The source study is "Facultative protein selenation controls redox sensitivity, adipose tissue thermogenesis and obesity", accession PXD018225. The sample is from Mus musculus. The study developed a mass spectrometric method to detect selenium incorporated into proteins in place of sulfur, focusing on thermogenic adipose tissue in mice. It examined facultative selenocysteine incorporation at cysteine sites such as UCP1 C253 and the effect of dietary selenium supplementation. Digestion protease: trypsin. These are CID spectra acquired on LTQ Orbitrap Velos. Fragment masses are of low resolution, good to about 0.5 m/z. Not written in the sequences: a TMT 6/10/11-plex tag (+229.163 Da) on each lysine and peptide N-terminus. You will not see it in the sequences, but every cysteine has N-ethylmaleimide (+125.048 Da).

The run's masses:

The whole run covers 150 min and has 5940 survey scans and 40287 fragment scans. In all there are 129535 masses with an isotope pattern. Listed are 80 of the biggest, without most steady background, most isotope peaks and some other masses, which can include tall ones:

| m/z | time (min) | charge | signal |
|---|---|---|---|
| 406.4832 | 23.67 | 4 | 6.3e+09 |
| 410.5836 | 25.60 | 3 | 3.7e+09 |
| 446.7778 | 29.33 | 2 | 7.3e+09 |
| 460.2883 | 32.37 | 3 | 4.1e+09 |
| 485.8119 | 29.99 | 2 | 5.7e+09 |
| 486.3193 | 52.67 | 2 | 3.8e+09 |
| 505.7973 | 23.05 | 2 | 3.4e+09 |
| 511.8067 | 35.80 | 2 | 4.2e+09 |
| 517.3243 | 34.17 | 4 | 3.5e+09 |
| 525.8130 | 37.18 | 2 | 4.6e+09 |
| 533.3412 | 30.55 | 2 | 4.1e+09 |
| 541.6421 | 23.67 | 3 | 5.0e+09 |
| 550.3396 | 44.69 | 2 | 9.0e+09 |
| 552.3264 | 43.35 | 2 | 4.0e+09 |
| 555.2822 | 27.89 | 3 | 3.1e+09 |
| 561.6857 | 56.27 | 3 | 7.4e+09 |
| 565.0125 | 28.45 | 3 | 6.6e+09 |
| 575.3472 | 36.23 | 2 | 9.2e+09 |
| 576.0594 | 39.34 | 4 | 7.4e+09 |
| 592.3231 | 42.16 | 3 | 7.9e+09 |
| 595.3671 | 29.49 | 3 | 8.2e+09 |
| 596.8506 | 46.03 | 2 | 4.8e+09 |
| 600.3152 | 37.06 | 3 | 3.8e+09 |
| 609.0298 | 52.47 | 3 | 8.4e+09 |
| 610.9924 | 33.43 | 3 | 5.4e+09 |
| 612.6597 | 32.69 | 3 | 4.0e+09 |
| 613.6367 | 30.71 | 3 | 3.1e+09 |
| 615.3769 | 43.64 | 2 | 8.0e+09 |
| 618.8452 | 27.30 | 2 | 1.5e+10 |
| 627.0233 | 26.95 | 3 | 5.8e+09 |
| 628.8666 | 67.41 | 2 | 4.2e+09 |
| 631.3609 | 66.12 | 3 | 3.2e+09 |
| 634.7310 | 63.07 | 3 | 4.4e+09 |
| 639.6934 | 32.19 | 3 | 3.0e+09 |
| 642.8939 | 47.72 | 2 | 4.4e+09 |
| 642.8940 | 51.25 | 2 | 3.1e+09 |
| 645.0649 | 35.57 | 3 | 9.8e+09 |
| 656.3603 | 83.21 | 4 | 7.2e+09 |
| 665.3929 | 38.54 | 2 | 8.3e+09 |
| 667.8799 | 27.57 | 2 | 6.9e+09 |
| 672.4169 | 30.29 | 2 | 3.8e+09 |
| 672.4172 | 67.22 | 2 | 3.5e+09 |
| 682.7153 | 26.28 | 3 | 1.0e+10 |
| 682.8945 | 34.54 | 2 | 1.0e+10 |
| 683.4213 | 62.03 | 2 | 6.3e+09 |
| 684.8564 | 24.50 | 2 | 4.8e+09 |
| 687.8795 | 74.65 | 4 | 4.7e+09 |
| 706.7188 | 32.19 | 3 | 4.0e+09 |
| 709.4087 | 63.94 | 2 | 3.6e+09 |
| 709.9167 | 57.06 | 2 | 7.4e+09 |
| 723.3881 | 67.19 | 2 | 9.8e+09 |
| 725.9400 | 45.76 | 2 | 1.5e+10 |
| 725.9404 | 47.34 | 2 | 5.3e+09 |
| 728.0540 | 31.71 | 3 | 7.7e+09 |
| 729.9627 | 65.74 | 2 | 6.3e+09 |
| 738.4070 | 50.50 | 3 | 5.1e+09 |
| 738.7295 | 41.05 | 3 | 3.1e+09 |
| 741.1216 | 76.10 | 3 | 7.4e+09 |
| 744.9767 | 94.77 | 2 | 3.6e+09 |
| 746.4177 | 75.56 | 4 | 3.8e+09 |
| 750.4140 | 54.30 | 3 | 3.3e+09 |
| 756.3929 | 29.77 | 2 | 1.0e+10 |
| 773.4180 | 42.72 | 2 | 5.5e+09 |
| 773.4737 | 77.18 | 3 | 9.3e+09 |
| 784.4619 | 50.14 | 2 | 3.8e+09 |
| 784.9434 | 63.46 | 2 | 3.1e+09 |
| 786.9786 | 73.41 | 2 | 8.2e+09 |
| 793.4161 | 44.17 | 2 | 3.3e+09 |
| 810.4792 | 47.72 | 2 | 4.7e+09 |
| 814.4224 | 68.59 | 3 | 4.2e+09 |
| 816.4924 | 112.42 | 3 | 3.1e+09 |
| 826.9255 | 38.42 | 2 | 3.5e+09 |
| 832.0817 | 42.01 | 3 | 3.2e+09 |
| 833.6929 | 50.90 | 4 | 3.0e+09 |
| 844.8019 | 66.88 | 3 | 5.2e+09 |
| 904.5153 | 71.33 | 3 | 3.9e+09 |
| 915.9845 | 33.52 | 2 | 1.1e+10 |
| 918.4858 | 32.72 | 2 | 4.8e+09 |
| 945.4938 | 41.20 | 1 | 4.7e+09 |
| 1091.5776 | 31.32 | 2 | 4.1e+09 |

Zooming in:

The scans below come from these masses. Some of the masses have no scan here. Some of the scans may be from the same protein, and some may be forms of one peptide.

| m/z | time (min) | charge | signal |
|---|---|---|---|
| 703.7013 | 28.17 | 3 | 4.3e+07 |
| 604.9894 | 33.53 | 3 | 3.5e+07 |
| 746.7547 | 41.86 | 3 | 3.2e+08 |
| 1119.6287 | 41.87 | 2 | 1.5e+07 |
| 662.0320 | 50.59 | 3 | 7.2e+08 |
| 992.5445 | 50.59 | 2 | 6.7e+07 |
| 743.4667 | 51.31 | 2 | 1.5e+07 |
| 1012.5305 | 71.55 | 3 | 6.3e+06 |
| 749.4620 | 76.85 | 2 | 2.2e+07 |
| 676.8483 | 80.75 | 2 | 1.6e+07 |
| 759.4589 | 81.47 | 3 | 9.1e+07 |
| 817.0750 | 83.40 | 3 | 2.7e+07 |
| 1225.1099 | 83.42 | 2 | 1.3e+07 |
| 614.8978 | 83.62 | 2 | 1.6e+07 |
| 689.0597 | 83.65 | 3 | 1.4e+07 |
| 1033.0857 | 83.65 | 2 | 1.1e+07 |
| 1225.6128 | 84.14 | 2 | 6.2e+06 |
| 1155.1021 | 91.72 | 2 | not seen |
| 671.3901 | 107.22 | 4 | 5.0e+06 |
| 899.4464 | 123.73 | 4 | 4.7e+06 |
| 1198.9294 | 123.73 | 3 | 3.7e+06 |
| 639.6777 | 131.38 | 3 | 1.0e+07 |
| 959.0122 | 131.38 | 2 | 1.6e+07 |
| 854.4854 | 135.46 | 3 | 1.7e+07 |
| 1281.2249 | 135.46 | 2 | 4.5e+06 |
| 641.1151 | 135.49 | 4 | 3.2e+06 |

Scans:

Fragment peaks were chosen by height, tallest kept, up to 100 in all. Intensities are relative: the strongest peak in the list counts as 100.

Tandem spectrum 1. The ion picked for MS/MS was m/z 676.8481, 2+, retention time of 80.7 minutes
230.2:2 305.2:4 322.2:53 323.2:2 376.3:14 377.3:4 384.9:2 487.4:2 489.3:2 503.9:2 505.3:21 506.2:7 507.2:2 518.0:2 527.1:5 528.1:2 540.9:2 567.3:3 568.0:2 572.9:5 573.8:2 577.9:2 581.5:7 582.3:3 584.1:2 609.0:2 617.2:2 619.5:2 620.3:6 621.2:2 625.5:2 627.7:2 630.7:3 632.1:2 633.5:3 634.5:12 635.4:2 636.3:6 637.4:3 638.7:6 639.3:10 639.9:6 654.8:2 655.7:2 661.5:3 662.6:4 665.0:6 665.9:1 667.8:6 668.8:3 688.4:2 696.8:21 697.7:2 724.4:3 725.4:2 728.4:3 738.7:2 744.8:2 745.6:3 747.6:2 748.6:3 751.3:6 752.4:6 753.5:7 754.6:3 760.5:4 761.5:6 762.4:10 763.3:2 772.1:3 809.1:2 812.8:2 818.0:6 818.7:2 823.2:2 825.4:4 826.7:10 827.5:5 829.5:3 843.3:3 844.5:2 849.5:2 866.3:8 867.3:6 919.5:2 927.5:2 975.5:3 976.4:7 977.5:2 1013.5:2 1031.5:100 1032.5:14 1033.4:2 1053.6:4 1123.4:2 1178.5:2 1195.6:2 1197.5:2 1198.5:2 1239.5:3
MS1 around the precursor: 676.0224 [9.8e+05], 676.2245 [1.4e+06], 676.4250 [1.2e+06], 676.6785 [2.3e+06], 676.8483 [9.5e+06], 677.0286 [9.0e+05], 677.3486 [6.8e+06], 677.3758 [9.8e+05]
Matched peaks:
322.2 y2
976.4 y8
581.5 b3
728.4 b4
829.5 b5
1031.5 b7
1178.5 b8
305.2 y2-NH3
1013.5 b7-H2O
977.5 y8 isotope
1032.5 b7 isotope
Top hit: FGFFTSDFR
Estimated confidence: almost certain, 99%
Competing matches: nothing close
Source protein: Beta-klotho (Klb, Q99N32)

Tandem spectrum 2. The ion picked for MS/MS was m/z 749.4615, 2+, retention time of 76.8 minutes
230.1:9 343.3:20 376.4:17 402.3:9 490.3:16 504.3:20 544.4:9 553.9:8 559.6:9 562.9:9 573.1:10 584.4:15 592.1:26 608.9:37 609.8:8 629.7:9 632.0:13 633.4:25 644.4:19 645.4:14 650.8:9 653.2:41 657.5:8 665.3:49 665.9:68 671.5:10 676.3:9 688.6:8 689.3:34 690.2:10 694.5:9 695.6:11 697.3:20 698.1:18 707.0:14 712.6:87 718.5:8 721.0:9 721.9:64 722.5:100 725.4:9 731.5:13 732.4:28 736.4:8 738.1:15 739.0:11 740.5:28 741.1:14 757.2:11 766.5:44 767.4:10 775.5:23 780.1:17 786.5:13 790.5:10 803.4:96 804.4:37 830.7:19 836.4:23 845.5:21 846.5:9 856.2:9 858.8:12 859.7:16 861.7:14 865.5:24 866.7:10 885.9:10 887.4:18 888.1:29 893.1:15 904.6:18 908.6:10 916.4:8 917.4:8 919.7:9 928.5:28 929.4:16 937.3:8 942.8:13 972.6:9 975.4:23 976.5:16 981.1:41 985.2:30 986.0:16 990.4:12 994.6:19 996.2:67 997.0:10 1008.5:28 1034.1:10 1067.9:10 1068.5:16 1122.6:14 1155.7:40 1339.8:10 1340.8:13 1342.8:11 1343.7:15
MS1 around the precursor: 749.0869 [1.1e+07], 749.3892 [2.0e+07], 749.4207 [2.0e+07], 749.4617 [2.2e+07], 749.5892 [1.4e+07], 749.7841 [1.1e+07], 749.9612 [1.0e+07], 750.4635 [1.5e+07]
Matched peaks:
376.4 y1
504.3 y2
633.4 y3
732.4 y4
845.5 y5
1008.5 y6
1155.7 y7
343.3 b1
490.3 b2
653.2 b3
766.5 b4
865.5 b5
994.6 b6
1122.6 b7
740.5 precursor-H2O 2+
767.4 b4 isotope
846.5 y5 isotope
866.7 b5 isotope
Top hit: IFYLVEQK
Estimated confidence: almost certain, 99%
Competing matches: nothing close
Source protein: Histidine--tRNA ligase, mitochondrial (Hars2, Q99KK9)

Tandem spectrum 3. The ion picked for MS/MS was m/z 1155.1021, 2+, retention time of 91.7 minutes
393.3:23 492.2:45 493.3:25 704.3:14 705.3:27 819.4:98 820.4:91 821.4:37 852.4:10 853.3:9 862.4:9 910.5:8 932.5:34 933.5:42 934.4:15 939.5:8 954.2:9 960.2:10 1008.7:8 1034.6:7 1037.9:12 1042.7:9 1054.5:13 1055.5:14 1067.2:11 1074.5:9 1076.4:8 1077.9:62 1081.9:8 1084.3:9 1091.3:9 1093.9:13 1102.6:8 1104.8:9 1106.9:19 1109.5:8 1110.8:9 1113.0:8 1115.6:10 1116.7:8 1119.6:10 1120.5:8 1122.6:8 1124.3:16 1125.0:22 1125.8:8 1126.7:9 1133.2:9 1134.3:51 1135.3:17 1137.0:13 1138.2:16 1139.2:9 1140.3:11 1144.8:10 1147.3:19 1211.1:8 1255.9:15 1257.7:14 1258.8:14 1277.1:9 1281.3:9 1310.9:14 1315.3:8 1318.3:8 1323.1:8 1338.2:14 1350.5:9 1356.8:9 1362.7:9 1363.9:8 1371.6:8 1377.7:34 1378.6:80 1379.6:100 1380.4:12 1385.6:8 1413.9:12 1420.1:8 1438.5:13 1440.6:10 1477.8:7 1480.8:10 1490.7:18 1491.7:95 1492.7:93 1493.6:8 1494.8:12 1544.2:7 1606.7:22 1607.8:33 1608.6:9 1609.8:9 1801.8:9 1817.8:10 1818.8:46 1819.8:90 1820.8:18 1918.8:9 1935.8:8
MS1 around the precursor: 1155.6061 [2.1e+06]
Matched peaks:
852.4 y4
939.5 y5
1377.7 y9
1490.7 y10
1817.8 y13
393.3 b1
492.2 b2
704.3 b4
819.4 b5
932.5 b6
1115.6 a8
Top hit: YVPDDIPNINSTCFK
Estimated confidence: highly likely, 90%
Competing matches: nothing close
Source protein: Afadin (Afdn, Q9QZQ1)

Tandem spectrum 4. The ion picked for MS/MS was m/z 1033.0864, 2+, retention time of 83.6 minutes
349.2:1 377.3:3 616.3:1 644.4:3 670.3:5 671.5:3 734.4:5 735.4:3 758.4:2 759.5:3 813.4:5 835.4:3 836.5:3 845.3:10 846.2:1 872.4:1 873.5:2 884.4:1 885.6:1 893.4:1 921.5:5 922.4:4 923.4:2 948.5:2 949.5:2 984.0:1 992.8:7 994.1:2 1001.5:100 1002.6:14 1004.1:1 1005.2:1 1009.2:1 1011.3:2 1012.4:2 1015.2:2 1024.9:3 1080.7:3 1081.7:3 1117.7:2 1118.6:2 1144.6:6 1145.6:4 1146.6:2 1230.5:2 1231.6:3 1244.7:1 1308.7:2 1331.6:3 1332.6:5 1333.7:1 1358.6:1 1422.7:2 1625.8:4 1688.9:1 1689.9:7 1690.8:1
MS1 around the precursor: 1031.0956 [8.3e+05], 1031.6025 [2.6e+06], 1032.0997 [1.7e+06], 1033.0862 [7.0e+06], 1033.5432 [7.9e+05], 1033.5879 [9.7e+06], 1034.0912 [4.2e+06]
Matched peaks:
734.4 y4
835.4 y5
948.5 y6
1144.6 y8
845.3 y13 2+
377.3 b1
644.4 b4
758.4 b5
921.5 b6
1331.6 b10
1689.9 b13
1001.5 b7-NH3
1002.6 b7-NH3 isotope
1145.6 y8 isotope
1690.8 b13 isotope
Top hit: FPGINYPVLTPNM[+15.9949]K
Estimated confidence: almost certain, 99%
Competing matches: nothing close
Source protein: Hydroxymethylglutaryl-CoA lyase, mitochondrial (Hmgcl, P38060)

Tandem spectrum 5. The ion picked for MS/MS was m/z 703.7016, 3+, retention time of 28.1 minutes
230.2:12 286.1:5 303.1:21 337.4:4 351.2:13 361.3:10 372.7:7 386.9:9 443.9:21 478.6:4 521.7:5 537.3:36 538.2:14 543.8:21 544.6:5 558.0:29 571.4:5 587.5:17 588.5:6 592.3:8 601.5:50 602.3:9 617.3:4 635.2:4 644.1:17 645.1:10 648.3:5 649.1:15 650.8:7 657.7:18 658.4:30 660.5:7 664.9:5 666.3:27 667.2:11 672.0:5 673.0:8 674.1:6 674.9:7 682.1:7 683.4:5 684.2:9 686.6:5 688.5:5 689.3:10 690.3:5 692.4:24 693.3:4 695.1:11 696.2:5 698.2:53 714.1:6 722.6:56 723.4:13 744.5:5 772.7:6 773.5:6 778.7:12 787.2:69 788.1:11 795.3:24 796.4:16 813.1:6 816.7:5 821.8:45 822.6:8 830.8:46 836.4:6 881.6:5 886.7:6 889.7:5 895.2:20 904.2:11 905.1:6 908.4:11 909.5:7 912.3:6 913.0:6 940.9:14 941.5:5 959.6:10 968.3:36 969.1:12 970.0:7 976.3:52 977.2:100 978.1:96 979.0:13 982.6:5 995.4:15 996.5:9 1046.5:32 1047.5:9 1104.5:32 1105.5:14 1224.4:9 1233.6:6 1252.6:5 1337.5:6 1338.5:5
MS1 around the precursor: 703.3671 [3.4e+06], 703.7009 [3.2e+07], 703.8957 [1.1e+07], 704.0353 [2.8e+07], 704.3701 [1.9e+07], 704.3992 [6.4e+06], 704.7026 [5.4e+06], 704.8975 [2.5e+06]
Matched peaks:
303.1 y2
537.3 y4
666.3 y5
795.3 y6
908.4 y7
995.4 y8
1337.5 y10
587.5 b1
351.2 b2 2+
386.9 b3 2+
443.9 b4 2+
558.0 b5 2+
601.5 b6 2+
722.6 b8 2+
787.2 b9 2+
830.8 b10 2+
904.2 b11 2+
968.3 b12 2+
286.1 y2-NH3
648.3 y5-H2O
683.4 b2-H2O
744.5 a3
538.2 y4 isotope
588.5 b1 isotope
667.2 y5 isotope
796.4 y6 isotope
909.5 y7 isotope
996.5 y8 isotope
1338.5 y10 isotope
Top hit: KNANCSIEESFQR
Estimated confidence: almost certain, 99%
Competing matches: nothing close
Source protein: Hydroxymethylglutaryl-CoA lyase, mitochondrial (Hmgcl, P38060)

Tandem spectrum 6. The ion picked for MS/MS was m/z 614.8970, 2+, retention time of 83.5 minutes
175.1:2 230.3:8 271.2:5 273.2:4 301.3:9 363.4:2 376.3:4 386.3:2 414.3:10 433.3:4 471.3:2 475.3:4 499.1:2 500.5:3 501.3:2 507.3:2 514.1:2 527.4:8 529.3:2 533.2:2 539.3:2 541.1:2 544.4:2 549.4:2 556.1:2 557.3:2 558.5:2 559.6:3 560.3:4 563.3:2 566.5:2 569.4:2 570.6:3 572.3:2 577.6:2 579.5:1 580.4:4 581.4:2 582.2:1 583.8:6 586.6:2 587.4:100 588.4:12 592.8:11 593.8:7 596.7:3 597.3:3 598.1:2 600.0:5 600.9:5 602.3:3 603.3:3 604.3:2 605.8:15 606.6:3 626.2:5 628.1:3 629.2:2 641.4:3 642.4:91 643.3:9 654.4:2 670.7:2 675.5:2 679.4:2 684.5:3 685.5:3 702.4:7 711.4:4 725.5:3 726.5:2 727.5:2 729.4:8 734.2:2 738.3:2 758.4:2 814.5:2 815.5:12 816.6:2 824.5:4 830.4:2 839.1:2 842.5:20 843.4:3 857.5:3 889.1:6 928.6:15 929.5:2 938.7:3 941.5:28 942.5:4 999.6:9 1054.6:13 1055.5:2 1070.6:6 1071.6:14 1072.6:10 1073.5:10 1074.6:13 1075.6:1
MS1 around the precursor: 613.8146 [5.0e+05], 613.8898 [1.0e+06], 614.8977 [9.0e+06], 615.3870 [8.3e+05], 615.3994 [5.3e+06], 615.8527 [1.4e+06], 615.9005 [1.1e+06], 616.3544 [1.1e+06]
Matched peaks:
500.5 y4
587.4 y5
702.4 y6
815.5 y7
928.6 y8
301.3 b1
414.3 b2
527.4 b3
642.4 b4
729.4 b5
842.5 b6
941.5 b7
1054.6 b8
271.2 y2-NH3
569.4 y5-H2O
711.4 b5-H2O
824.5 b6-H2O
273.2 a1
386.3 a2
814.5 a6
605.8 precursor-H2O 2+
588.4 y5 isotope
643.3 b4 isotope
816.6 y7 isotope
843.4 b6 isotope
929.5 y8 isotope
942.5 b7 isotope
1055.5 b8 isotope
Top hit: ALLDSLVLR
Estimated confidence: almost certain, 99%
Competing matches: nothing close
Source protein: Beta-klotho (Klb, Q99N32)

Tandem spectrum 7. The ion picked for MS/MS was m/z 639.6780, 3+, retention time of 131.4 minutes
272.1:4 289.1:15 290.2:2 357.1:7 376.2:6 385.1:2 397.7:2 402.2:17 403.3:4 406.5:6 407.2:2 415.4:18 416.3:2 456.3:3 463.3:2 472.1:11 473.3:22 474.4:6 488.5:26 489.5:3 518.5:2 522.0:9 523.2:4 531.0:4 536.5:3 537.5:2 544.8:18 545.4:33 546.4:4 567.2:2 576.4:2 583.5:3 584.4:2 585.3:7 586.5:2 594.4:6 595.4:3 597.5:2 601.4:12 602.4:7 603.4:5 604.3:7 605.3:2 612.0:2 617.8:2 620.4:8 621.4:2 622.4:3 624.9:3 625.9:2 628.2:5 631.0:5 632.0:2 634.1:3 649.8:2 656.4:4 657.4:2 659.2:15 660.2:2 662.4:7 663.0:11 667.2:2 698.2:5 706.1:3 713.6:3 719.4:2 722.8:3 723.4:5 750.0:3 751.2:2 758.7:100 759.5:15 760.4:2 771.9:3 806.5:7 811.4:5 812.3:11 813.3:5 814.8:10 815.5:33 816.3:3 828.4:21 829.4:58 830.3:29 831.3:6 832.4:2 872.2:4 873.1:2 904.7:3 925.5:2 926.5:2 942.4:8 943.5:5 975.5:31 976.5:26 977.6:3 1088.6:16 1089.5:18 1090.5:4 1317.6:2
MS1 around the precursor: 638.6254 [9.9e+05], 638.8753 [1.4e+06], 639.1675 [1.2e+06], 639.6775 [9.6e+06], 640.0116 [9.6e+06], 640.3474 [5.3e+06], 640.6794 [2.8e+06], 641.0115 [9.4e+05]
Matched peaks:
289.1 y2
402.2 y3
473.3 y4
601.4 y5
829.4 y6
415.4 y6 2+
942.4 y7
472.1 y7 2+
1089.5 y8
545.4 y8 2+
456.3 b2
585.3 b3
656.4 b4
828.4 b6
975.5 b7
488.5 b7 2+
1088.6 b8
544.8 b8 2+
659.2 b9 2+
758.7 b11 2+
814.8 b12 2+
272.1 y2-NH3
812.3 y6-NH3
403.3 y3 isotope
474.4 y4 isotope
586.5 b3 isotope
813.3 y6-NH3 isotope
830.3 y6 isotope
943.5 y7 isotope
1090.5 y8 isotope
Top hit: LLEAGDFICQALNR
Estimated confidence: almost certain, 99%
Competing matches: nothing close
Source protein: Hydroxymethylglutaryl-CoA lyase, mitochondrial (Hmgcl, P38060)

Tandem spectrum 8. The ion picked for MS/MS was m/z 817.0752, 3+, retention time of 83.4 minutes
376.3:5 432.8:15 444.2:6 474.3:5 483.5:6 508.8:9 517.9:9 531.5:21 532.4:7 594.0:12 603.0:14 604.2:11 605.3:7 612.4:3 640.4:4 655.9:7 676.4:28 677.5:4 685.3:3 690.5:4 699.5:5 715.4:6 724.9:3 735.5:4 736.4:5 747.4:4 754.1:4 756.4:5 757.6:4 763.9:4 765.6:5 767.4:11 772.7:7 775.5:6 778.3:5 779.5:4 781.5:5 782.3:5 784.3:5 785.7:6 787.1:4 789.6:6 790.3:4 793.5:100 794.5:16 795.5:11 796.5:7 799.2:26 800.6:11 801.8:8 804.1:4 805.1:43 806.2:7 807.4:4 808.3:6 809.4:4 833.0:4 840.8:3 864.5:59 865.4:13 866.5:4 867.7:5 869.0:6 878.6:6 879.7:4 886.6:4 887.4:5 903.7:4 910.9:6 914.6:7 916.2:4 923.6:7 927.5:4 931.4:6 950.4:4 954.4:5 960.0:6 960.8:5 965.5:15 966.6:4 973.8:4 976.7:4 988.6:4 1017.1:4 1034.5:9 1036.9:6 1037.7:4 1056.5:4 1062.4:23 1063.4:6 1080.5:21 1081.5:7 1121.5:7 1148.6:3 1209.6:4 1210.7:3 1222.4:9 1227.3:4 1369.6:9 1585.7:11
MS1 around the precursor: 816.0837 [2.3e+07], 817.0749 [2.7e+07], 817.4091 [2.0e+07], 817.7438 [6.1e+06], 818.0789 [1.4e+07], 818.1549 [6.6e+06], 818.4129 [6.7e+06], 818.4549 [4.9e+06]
Matched peaks:
376.3 y1
767.4 y3
864.5 y4
432.8 y4 2+
965.5 y5
1080.5 y6
960.0 y14 2+
800.6 b6
887.4 b7
1034.5 b8
517.9 b8 2+
1121.5 b9
1369.6 b11
1585.7 b13
793.5 b13 2+
1062.4 y6-H2O
1209.6 y7-H2O
508.8 b8-H2O 2+
603.0 b10-H2O 2+
676.4 b11-H2O 2+
865.4 y4 isotope
966.6 y5 isotope
1081.5 y6 isotope
1210.7 y7-H2O isotope
Top hit: TLSPGDSFSTFDTPYCK
Estimated confidence: almost certain, 99%
Competing matches: nothing close
Source protein: Omega-amidase NIT2 (Nit2, Q9JHW2)

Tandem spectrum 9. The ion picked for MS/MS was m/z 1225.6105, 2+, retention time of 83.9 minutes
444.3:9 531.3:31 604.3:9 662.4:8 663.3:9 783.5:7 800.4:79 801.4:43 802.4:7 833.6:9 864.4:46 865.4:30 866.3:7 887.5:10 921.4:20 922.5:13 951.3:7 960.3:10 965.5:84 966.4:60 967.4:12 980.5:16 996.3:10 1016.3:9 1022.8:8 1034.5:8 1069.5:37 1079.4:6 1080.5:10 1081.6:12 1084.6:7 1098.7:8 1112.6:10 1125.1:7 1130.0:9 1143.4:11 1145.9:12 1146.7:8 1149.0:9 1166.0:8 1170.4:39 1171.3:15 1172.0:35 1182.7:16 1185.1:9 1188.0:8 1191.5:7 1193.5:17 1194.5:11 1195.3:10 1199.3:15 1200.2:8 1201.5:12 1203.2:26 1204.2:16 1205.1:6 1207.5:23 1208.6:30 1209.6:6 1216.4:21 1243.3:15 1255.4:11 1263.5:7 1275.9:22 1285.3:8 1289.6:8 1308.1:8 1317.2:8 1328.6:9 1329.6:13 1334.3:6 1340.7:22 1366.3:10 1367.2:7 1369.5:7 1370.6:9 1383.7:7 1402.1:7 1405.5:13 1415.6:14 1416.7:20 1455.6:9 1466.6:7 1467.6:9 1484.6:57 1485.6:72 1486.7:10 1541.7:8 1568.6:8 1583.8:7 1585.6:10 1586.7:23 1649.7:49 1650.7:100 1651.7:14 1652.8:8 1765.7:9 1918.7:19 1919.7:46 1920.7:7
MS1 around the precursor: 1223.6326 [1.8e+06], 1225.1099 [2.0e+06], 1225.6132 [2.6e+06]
Matched peaks:
604.3 y2
864.4 y4
965.5 y5
1080.5 y6
1328.6 y8
1415.6 y9
1649.7 y11
444.3 b2
531.3 b3
800.4 b6
887.5 b7
1034.5 b8
1484.6 b12
1466.6 b12-H2O
801.4 b6 isotope
865.4 y4 isotope
966.4 y5 isotope
Top hit: TLSPGDSFSTFDTPYCK selected as M+1
Estimated confidence: almost certain, 99%
Competing matches: nothing close
Source protein: Omega-amidase NIT2 (Nit2, Q9JHW2)

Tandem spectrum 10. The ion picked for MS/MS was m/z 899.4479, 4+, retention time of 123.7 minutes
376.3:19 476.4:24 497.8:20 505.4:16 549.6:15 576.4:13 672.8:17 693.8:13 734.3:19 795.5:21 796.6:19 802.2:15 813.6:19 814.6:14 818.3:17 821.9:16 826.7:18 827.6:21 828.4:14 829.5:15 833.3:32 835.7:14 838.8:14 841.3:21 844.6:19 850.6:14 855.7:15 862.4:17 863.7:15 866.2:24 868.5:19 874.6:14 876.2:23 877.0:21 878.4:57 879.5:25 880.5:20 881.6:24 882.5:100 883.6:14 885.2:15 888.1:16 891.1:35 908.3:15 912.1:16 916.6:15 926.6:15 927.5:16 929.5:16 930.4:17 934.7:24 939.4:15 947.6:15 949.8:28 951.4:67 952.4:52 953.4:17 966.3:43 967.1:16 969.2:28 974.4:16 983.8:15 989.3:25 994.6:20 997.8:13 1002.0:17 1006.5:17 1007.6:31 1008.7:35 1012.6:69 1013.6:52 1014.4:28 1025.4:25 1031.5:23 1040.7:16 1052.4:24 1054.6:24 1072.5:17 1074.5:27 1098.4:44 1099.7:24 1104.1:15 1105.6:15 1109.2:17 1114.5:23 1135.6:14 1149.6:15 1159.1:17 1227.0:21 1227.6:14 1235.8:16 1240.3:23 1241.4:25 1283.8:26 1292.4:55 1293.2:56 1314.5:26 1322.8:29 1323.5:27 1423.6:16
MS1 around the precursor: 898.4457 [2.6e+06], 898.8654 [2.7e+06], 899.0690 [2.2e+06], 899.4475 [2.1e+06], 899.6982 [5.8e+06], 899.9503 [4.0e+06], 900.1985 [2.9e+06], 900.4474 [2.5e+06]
Matched peaks:
376.3 y1
505.4 y2
576.4 y3
951.4 y6
1098.4 y7
891.1 y13 2+
934.7 y14 2+
1292.4 y19 2+
1012.6 b8
1322.8 b21 2+
952.4 y6 isotope
1013.6 b8 isotope
Top hit: QGANIVSLPECFNSPYGTTYFPDYAEK
Estimated confidence: highly likely, 90%
Competing matches: nothing close
Source protein: Omega-amidase NIT2 (Nit2, Q9JHW2)

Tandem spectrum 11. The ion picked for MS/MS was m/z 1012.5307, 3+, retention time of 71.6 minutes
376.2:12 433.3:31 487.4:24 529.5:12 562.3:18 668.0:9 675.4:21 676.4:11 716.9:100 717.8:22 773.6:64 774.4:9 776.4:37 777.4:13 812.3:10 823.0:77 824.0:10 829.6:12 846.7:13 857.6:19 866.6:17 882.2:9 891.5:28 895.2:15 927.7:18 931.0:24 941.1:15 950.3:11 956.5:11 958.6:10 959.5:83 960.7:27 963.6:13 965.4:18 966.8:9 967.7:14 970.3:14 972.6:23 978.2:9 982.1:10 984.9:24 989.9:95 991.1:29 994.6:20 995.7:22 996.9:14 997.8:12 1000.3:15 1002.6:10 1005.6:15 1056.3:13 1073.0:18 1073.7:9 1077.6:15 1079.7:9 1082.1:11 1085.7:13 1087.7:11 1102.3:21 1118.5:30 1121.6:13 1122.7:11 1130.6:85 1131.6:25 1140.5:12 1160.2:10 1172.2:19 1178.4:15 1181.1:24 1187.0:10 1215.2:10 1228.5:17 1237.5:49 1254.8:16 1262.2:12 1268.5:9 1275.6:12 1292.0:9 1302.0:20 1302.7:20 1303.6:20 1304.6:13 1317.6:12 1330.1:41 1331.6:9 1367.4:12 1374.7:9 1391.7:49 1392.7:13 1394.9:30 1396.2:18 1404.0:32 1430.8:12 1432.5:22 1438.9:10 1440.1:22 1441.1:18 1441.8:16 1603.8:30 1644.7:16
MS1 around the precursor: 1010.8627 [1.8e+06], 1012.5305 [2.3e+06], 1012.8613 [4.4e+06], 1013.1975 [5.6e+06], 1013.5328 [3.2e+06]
Matched peaks:
376.2 y1
433.3 y2
562.3 y3
675.4 y4
776.4 y5
891.5 y6
1005.6 y7
1118.5 y8
1304.6 y10
1391.7 y11
1603.8 y13
967.7 y16 2+
1330.1 y22 2+
487.4 b6 2+
1317.6 b9
716.9 b10 2+
773.6 b11 2+
1644.7 b12
823.0 b12 2+
866.6 b13 2+
959.5 b15 2+
1073.0 b17 2+
1130.6 b18 2+
1181.1 b19 2+
1237.5 b20 2+
857.6 b13-H2O 2+
1172.2 b19-H2O 2+
676.4 y4 isotope
777.4 y5 isotope
1392.7 y11 isotope
Top hit: FPVREDEQSDLVSGELNDTIEGK
Estimated confidence: almost certain, 99%
Competing matches: nothing close
Source protein: PHD finger protein 3 (Phf3, B2RQG2)

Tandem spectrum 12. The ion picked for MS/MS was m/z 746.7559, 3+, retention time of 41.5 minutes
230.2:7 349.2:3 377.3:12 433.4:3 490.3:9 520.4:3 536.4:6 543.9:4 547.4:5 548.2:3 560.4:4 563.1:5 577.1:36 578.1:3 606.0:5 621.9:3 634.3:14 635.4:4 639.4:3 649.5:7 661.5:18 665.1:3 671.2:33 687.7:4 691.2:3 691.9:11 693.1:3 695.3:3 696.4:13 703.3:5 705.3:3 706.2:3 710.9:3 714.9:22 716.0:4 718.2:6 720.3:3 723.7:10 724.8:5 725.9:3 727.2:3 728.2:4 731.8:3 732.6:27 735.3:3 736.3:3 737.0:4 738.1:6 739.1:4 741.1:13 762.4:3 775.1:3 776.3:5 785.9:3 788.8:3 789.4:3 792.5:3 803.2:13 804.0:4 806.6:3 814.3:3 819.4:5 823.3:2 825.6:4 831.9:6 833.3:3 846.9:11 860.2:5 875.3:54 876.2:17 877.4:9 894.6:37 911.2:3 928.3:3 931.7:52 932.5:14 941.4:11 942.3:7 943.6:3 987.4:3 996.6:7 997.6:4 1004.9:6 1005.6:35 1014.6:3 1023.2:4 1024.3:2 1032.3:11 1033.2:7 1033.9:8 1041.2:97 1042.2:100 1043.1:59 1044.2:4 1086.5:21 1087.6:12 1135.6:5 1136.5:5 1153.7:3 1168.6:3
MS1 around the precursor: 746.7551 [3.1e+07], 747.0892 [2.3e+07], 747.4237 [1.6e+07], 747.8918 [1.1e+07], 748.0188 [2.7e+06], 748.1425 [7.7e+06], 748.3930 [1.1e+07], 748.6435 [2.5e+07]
Matched peaks:
433.4 y2
520.4 y3
705.3 y6
762.4 y7
819.4 y8
1086.5 y11
723.7 y14 2+
846.9 y17 2+
875.3 y18 2+
931.7 y19 2+
377.3 b1
490.3 b2
547.4 b3
792.5 b6
996.6 b8
932.5 b19 2+
714.9 y14-H2O 2+
894.6 b18-H2O 2+
349.2 a1
577.1 y4 or b9 2+
634.3 y5 or b4
803.2 y16 2+ or b15 2+
741.1 precursor-H2O 3+
997.6 b8 isotope
1087.6 y11 isotope
Top hit: FLGSGTGFRPIGGGAGGSGK
Estimated confidence: almost certain, 99%
Competing matches: nothing close
Source protein: Exostosin-like 3 (Extl3, Q9WVL6)

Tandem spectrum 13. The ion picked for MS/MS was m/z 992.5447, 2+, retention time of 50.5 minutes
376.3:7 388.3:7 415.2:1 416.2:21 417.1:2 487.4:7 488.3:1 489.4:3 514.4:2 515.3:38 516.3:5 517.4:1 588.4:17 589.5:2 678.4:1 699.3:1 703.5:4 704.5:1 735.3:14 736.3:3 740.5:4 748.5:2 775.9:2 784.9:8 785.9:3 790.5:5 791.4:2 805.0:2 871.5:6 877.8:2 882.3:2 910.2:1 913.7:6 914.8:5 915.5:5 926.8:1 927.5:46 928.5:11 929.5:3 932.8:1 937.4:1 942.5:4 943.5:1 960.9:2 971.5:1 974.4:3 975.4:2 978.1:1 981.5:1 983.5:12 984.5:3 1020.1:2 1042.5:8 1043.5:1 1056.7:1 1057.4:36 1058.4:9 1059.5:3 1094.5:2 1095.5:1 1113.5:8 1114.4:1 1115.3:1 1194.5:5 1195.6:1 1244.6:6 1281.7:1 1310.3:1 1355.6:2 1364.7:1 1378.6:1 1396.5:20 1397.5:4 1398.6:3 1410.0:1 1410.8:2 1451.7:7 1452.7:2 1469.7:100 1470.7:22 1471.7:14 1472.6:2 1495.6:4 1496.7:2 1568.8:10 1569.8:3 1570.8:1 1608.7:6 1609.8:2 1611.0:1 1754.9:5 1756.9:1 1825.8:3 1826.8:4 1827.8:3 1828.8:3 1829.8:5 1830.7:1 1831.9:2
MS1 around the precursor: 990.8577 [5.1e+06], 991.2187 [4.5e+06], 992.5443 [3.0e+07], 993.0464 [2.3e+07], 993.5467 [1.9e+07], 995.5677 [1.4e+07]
Matched peaks:
376.3 y1
489.4 y2
588.4 y3
703.5 y4
790.5 y5
927.5 y6
1042.5 y7
1113.5 y8
1244.6 y9
1469.7 y11
735.3 y11 2+
1568.8 y12
784.9 y12 2+
416.2 b1
515.3 b2
740.5 b4
871.5 b5
942.5 b6
1057.4 b7
1194.5 b8
1396.5 b10
1495.6 b11
1608.7 b12
1355.6 y10-NH3
1451.7 y11-H2O
775.9 y12-H2O 2+
388.3 a1
487.4 a2
983.5 precursor-H2O 2+
417.1 b1 isotope
516.3 b2 isotope
589.5 y3 isotope
704.5 y4 isotope
791.4 y5 isotope
928.5 y6 isotope
943.5 b6 isotope
1043.5 y7 isotope
1058.4 b7 isotope
1114.4 y8 isotope
1195.6 b8 isotope
1397.5 b10 isotope
1470.7 y11 isotope
1496.7 b11 isotope
1569.8 y12 isotope
1609.8 b12 isotope
Top hit: WVPQMADHSDVLK
Estimated confidence: almost certain, 99%
Competing matches: nothing close
Source protein: Hydroxymethylglutaryl-CoA lyase, mitochondrial (Hmgcl, P38060)

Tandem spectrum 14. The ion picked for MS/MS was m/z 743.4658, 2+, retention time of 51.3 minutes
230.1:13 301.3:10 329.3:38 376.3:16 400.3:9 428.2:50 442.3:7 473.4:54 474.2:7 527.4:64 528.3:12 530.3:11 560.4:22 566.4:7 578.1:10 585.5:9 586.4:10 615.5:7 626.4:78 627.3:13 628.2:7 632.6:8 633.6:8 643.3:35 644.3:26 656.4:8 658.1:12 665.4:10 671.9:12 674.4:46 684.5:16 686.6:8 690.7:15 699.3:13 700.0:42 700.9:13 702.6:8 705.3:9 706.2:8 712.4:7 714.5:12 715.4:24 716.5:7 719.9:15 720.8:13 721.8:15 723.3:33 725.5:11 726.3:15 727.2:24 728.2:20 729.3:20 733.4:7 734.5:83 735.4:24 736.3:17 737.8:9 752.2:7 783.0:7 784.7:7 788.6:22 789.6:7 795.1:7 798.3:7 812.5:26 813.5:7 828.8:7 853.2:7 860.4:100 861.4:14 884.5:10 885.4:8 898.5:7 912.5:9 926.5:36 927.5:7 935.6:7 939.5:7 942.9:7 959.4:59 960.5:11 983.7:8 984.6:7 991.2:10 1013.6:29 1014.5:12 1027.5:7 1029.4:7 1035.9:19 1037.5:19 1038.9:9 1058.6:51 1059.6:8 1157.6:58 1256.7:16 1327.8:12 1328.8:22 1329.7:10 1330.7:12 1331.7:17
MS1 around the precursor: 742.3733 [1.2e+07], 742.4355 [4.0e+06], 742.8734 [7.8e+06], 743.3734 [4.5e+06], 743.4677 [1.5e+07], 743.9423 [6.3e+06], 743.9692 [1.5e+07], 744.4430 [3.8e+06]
Matched peaks:
376.3 y1
473.4 y2
560.4 y3
674.4 y4
860.4 y5
959.4 y6
1058.6 y7
1157.6 y8
329.3 b1
428.2 b2
527.4 b3
626.4 b4
812.5 b5
926.5 b6
1013.6 b7
656.4 y4-H2O
301.3 a1
400.3 a2
898.5 a6
734.5 precursor-H2O 2+
528.3 b3 isotope
627.3 b4 isotope
813.5 b5 isotope
861.4 y5 isotope
927.5 b6 isotope
960.5 y6 isotope
1014.5 b7 isotope
1059.6 y7 isotope
Top hit: VVVVWNSPK
Estimated confidence: almost certain, 99%
Competing matches: nothing close
Source protein: Exostosin-like 3 (Extl3, Q9WVL6)

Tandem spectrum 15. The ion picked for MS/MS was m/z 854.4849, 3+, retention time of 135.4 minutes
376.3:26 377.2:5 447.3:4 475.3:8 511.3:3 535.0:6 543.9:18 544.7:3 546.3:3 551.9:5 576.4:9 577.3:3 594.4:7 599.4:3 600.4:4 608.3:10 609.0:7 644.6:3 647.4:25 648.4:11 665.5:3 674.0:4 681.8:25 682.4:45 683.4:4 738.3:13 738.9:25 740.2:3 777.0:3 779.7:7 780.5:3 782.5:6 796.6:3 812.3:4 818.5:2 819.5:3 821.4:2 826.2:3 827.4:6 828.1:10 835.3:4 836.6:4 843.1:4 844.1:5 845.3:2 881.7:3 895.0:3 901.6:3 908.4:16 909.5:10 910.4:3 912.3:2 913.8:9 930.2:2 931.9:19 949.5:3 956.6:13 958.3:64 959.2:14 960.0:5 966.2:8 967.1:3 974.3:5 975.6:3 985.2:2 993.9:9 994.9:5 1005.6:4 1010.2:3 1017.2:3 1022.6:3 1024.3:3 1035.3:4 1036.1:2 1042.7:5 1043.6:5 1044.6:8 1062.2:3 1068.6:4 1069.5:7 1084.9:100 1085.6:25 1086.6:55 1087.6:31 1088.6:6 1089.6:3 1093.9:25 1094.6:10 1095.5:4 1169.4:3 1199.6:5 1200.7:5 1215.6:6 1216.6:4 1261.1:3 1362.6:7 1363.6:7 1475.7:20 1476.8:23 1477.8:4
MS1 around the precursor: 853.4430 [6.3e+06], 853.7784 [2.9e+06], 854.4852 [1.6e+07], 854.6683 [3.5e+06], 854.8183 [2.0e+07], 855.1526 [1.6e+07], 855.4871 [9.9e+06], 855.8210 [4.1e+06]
Matched peaks:
376.3 y1
475.3 y2
576.4 y3
647.4 y4
1086.6 y8
543.9 y8 2+
600.4 y9 2+
674.0 y10 2+
908.4 b6
1005.6 b7
1215.6 b9
608.3 b9 2+
681.8 b10 2+
1475.7 b11
738.3 b11 2+
958.3 b15 2+
993.9 b16 2+
1093.9 b18 2+
1084.9 b18-H2O 2+
377.2 y1 isotope
577.3 y3 isotope
648.4 y4 isotope
909.5 b6 isotope
1087.6 y8 isotope
1216.6 b9 isotope
Top hit: SFSLDEPPLFIPDNIATVK
Estimated confidence: almost certain, 99%
Competing matches: nothing close
Source protein: PHD finger protein 3 (Phf3, B2RQG2)

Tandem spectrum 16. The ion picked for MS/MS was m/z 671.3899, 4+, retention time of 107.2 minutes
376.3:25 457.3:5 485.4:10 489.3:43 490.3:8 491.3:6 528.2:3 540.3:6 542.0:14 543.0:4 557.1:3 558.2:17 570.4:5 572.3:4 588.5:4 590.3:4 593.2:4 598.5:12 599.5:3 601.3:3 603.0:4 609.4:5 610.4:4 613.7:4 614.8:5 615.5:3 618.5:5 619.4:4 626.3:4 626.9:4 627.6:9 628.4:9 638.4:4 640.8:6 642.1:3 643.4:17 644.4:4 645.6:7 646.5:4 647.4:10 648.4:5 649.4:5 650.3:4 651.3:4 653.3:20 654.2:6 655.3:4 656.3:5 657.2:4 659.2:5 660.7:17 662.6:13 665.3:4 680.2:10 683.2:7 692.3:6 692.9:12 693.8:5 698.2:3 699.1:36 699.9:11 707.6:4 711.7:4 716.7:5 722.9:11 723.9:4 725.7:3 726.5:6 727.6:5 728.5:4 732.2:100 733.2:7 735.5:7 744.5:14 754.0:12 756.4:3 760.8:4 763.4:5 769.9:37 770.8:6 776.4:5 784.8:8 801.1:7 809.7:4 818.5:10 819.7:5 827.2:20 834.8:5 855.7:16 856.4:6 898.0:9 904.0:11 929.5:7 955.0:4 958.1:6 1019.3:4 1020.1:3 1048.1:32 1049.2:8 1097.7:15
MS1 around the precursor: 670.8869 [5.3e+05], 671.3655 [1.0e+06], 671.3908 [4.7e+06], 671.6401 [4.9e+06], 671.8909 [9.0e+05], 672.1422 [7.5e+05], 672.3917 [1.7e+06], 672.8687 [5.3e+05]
Matched peaks:
376.3 y1
489.3 y2
588.5 y3
645.6 y4
744.5 y11 2+
626.3 b4
542.0 b8 2+
1048.1 b17 2+
1097.7 b18 2+
628.4 y4-NH3
598.5 b9 2+ or a4
898.0 b14 2+ or y14-H2O 2+
490.3 y2 isotope
Top hit: ADIPLMVIIGEQERNEGVIK
Estimated confidence: almost certain, 99%
Competing matches: nothing close
Source protein: Histidine--tRNA ligase, mitochondrial (Hars2, Q99KK9)

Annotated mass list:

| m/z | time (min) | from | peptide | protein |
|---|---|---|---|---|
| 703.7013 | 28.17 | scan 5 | KNANCSIEESFQR | Hmgcl |
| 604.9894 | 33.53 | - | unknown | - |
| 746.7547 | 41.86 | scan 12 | FLGSGTGFRPIGGGAGGSGK | Extl3 |
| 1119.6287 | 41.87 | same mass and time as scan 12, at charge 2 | FLGSGTGFRPIGGGAGGSGK | Extl3 |
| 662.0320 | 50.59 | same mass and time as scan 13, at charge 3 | WVPQMADHSDVLK | Hmgcl |
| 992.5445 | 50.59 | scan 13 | WVPQMADHSDVLK | Hmgcl |
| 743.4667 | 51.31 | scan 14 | VVVVWNSPK | Extl3 |
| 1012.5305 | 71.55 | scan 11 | FPVREDEQSDLVSGELNDTIEGK | Phf3 |
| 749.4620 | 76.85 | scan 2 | IFYLVEQK | Hars2 |
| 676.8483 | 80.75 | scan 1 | FGFFTSDFR | Klb |
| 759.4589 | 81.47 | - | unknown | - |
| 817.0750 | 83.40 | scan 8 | TLSPGDSFSTFDTPYCK | Nit2 |
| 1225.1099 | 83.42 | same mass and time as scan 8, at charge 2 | TLSPGDSFSTFDTPYCK | Nit2 |
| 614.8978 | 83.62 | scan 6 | ALLDSLVLR | Klb |
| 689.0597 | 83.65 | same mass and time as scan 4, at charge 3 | FPGINYPVLTPNM[+15.9949]K | Hmgcl |
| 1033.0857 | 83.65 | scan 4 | FPGINYPVLTPNM[+15.9949]K | Hmgcl |
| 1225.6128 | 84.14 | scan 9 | TLSPGDSFSTFDTPYCK selected as M+1 | Nit2 |
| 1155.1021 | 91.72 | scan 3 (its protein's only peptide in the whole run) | YVPDDIPNINSTCFK | Afdn (rests on one peptide) |
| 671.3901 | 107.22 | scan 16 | ADIPLMVIIGEQERNEGVIK | Hars2 |
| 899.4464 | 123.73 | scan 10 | QGANIVSLPECFNSPYGTTYFPDYAEK | Nit2 |
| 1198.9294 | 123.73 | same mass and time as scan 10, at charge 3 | QGANIVSLPECFNSPYGTTYFPDYAEK | Nit2 |
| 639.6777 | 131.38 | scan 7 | LLEAGDFICQALNR | Hmgcl |
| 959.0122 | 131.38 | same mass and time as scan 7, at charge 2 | LLEAGDFICQALNR | Hmgcl |
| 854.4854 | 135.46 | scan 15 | SFSLDEPPLFIPDNIATVK | Phf3 |
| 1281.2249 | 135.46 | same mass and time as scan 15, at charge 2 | SFSLDEPPLFIPDNIATVK | Phf3 |
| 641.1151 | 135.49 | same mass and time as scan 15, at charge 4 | SFSLDEPPLFIPDNIATVK | Phf3 |

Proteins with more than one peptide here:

- Scans 1 and 6: 2 peptides of Beta-klotho (Klb, Q99N32). These scans cover residues 177-185 and 940-948 of its 1043 residues.
- Scans 2 and 16: 2 peptides of Histidine--tRNA ligase, mitochondrial (Hars2, Q99KK9). These scans cover residues 389-396 and 458-477 of its 505 residues.
- Scans 4, 5, 7 and 13: 4 peptides of Hydroxymethylglutaryl-CoA lyase, mitochondrial (Hmgcl, P38060). These scans cover residues 81-93, 98-111, 137-149 and 299-312 of its 325 residues.
- Scans 8, 9 and 10: 2 peptides of Omega-amidase NIT2 (Nit2, Q9JHW2). These scans cover residues 34-60 and 131-147 of its 276 residues.
- Scans 11 and 15: 2 peptides of PHD finger protein 3 (Phf3, B2RQG2). These scans cover residues 287-309 and 658-676 of its 2025 residues.
- Scans 12 and 14: 2 peptides of Exostosin-like 3 (Extl3, Q9WVL6). These scans cover residues 628-647 and 691-699 of its 918 residues.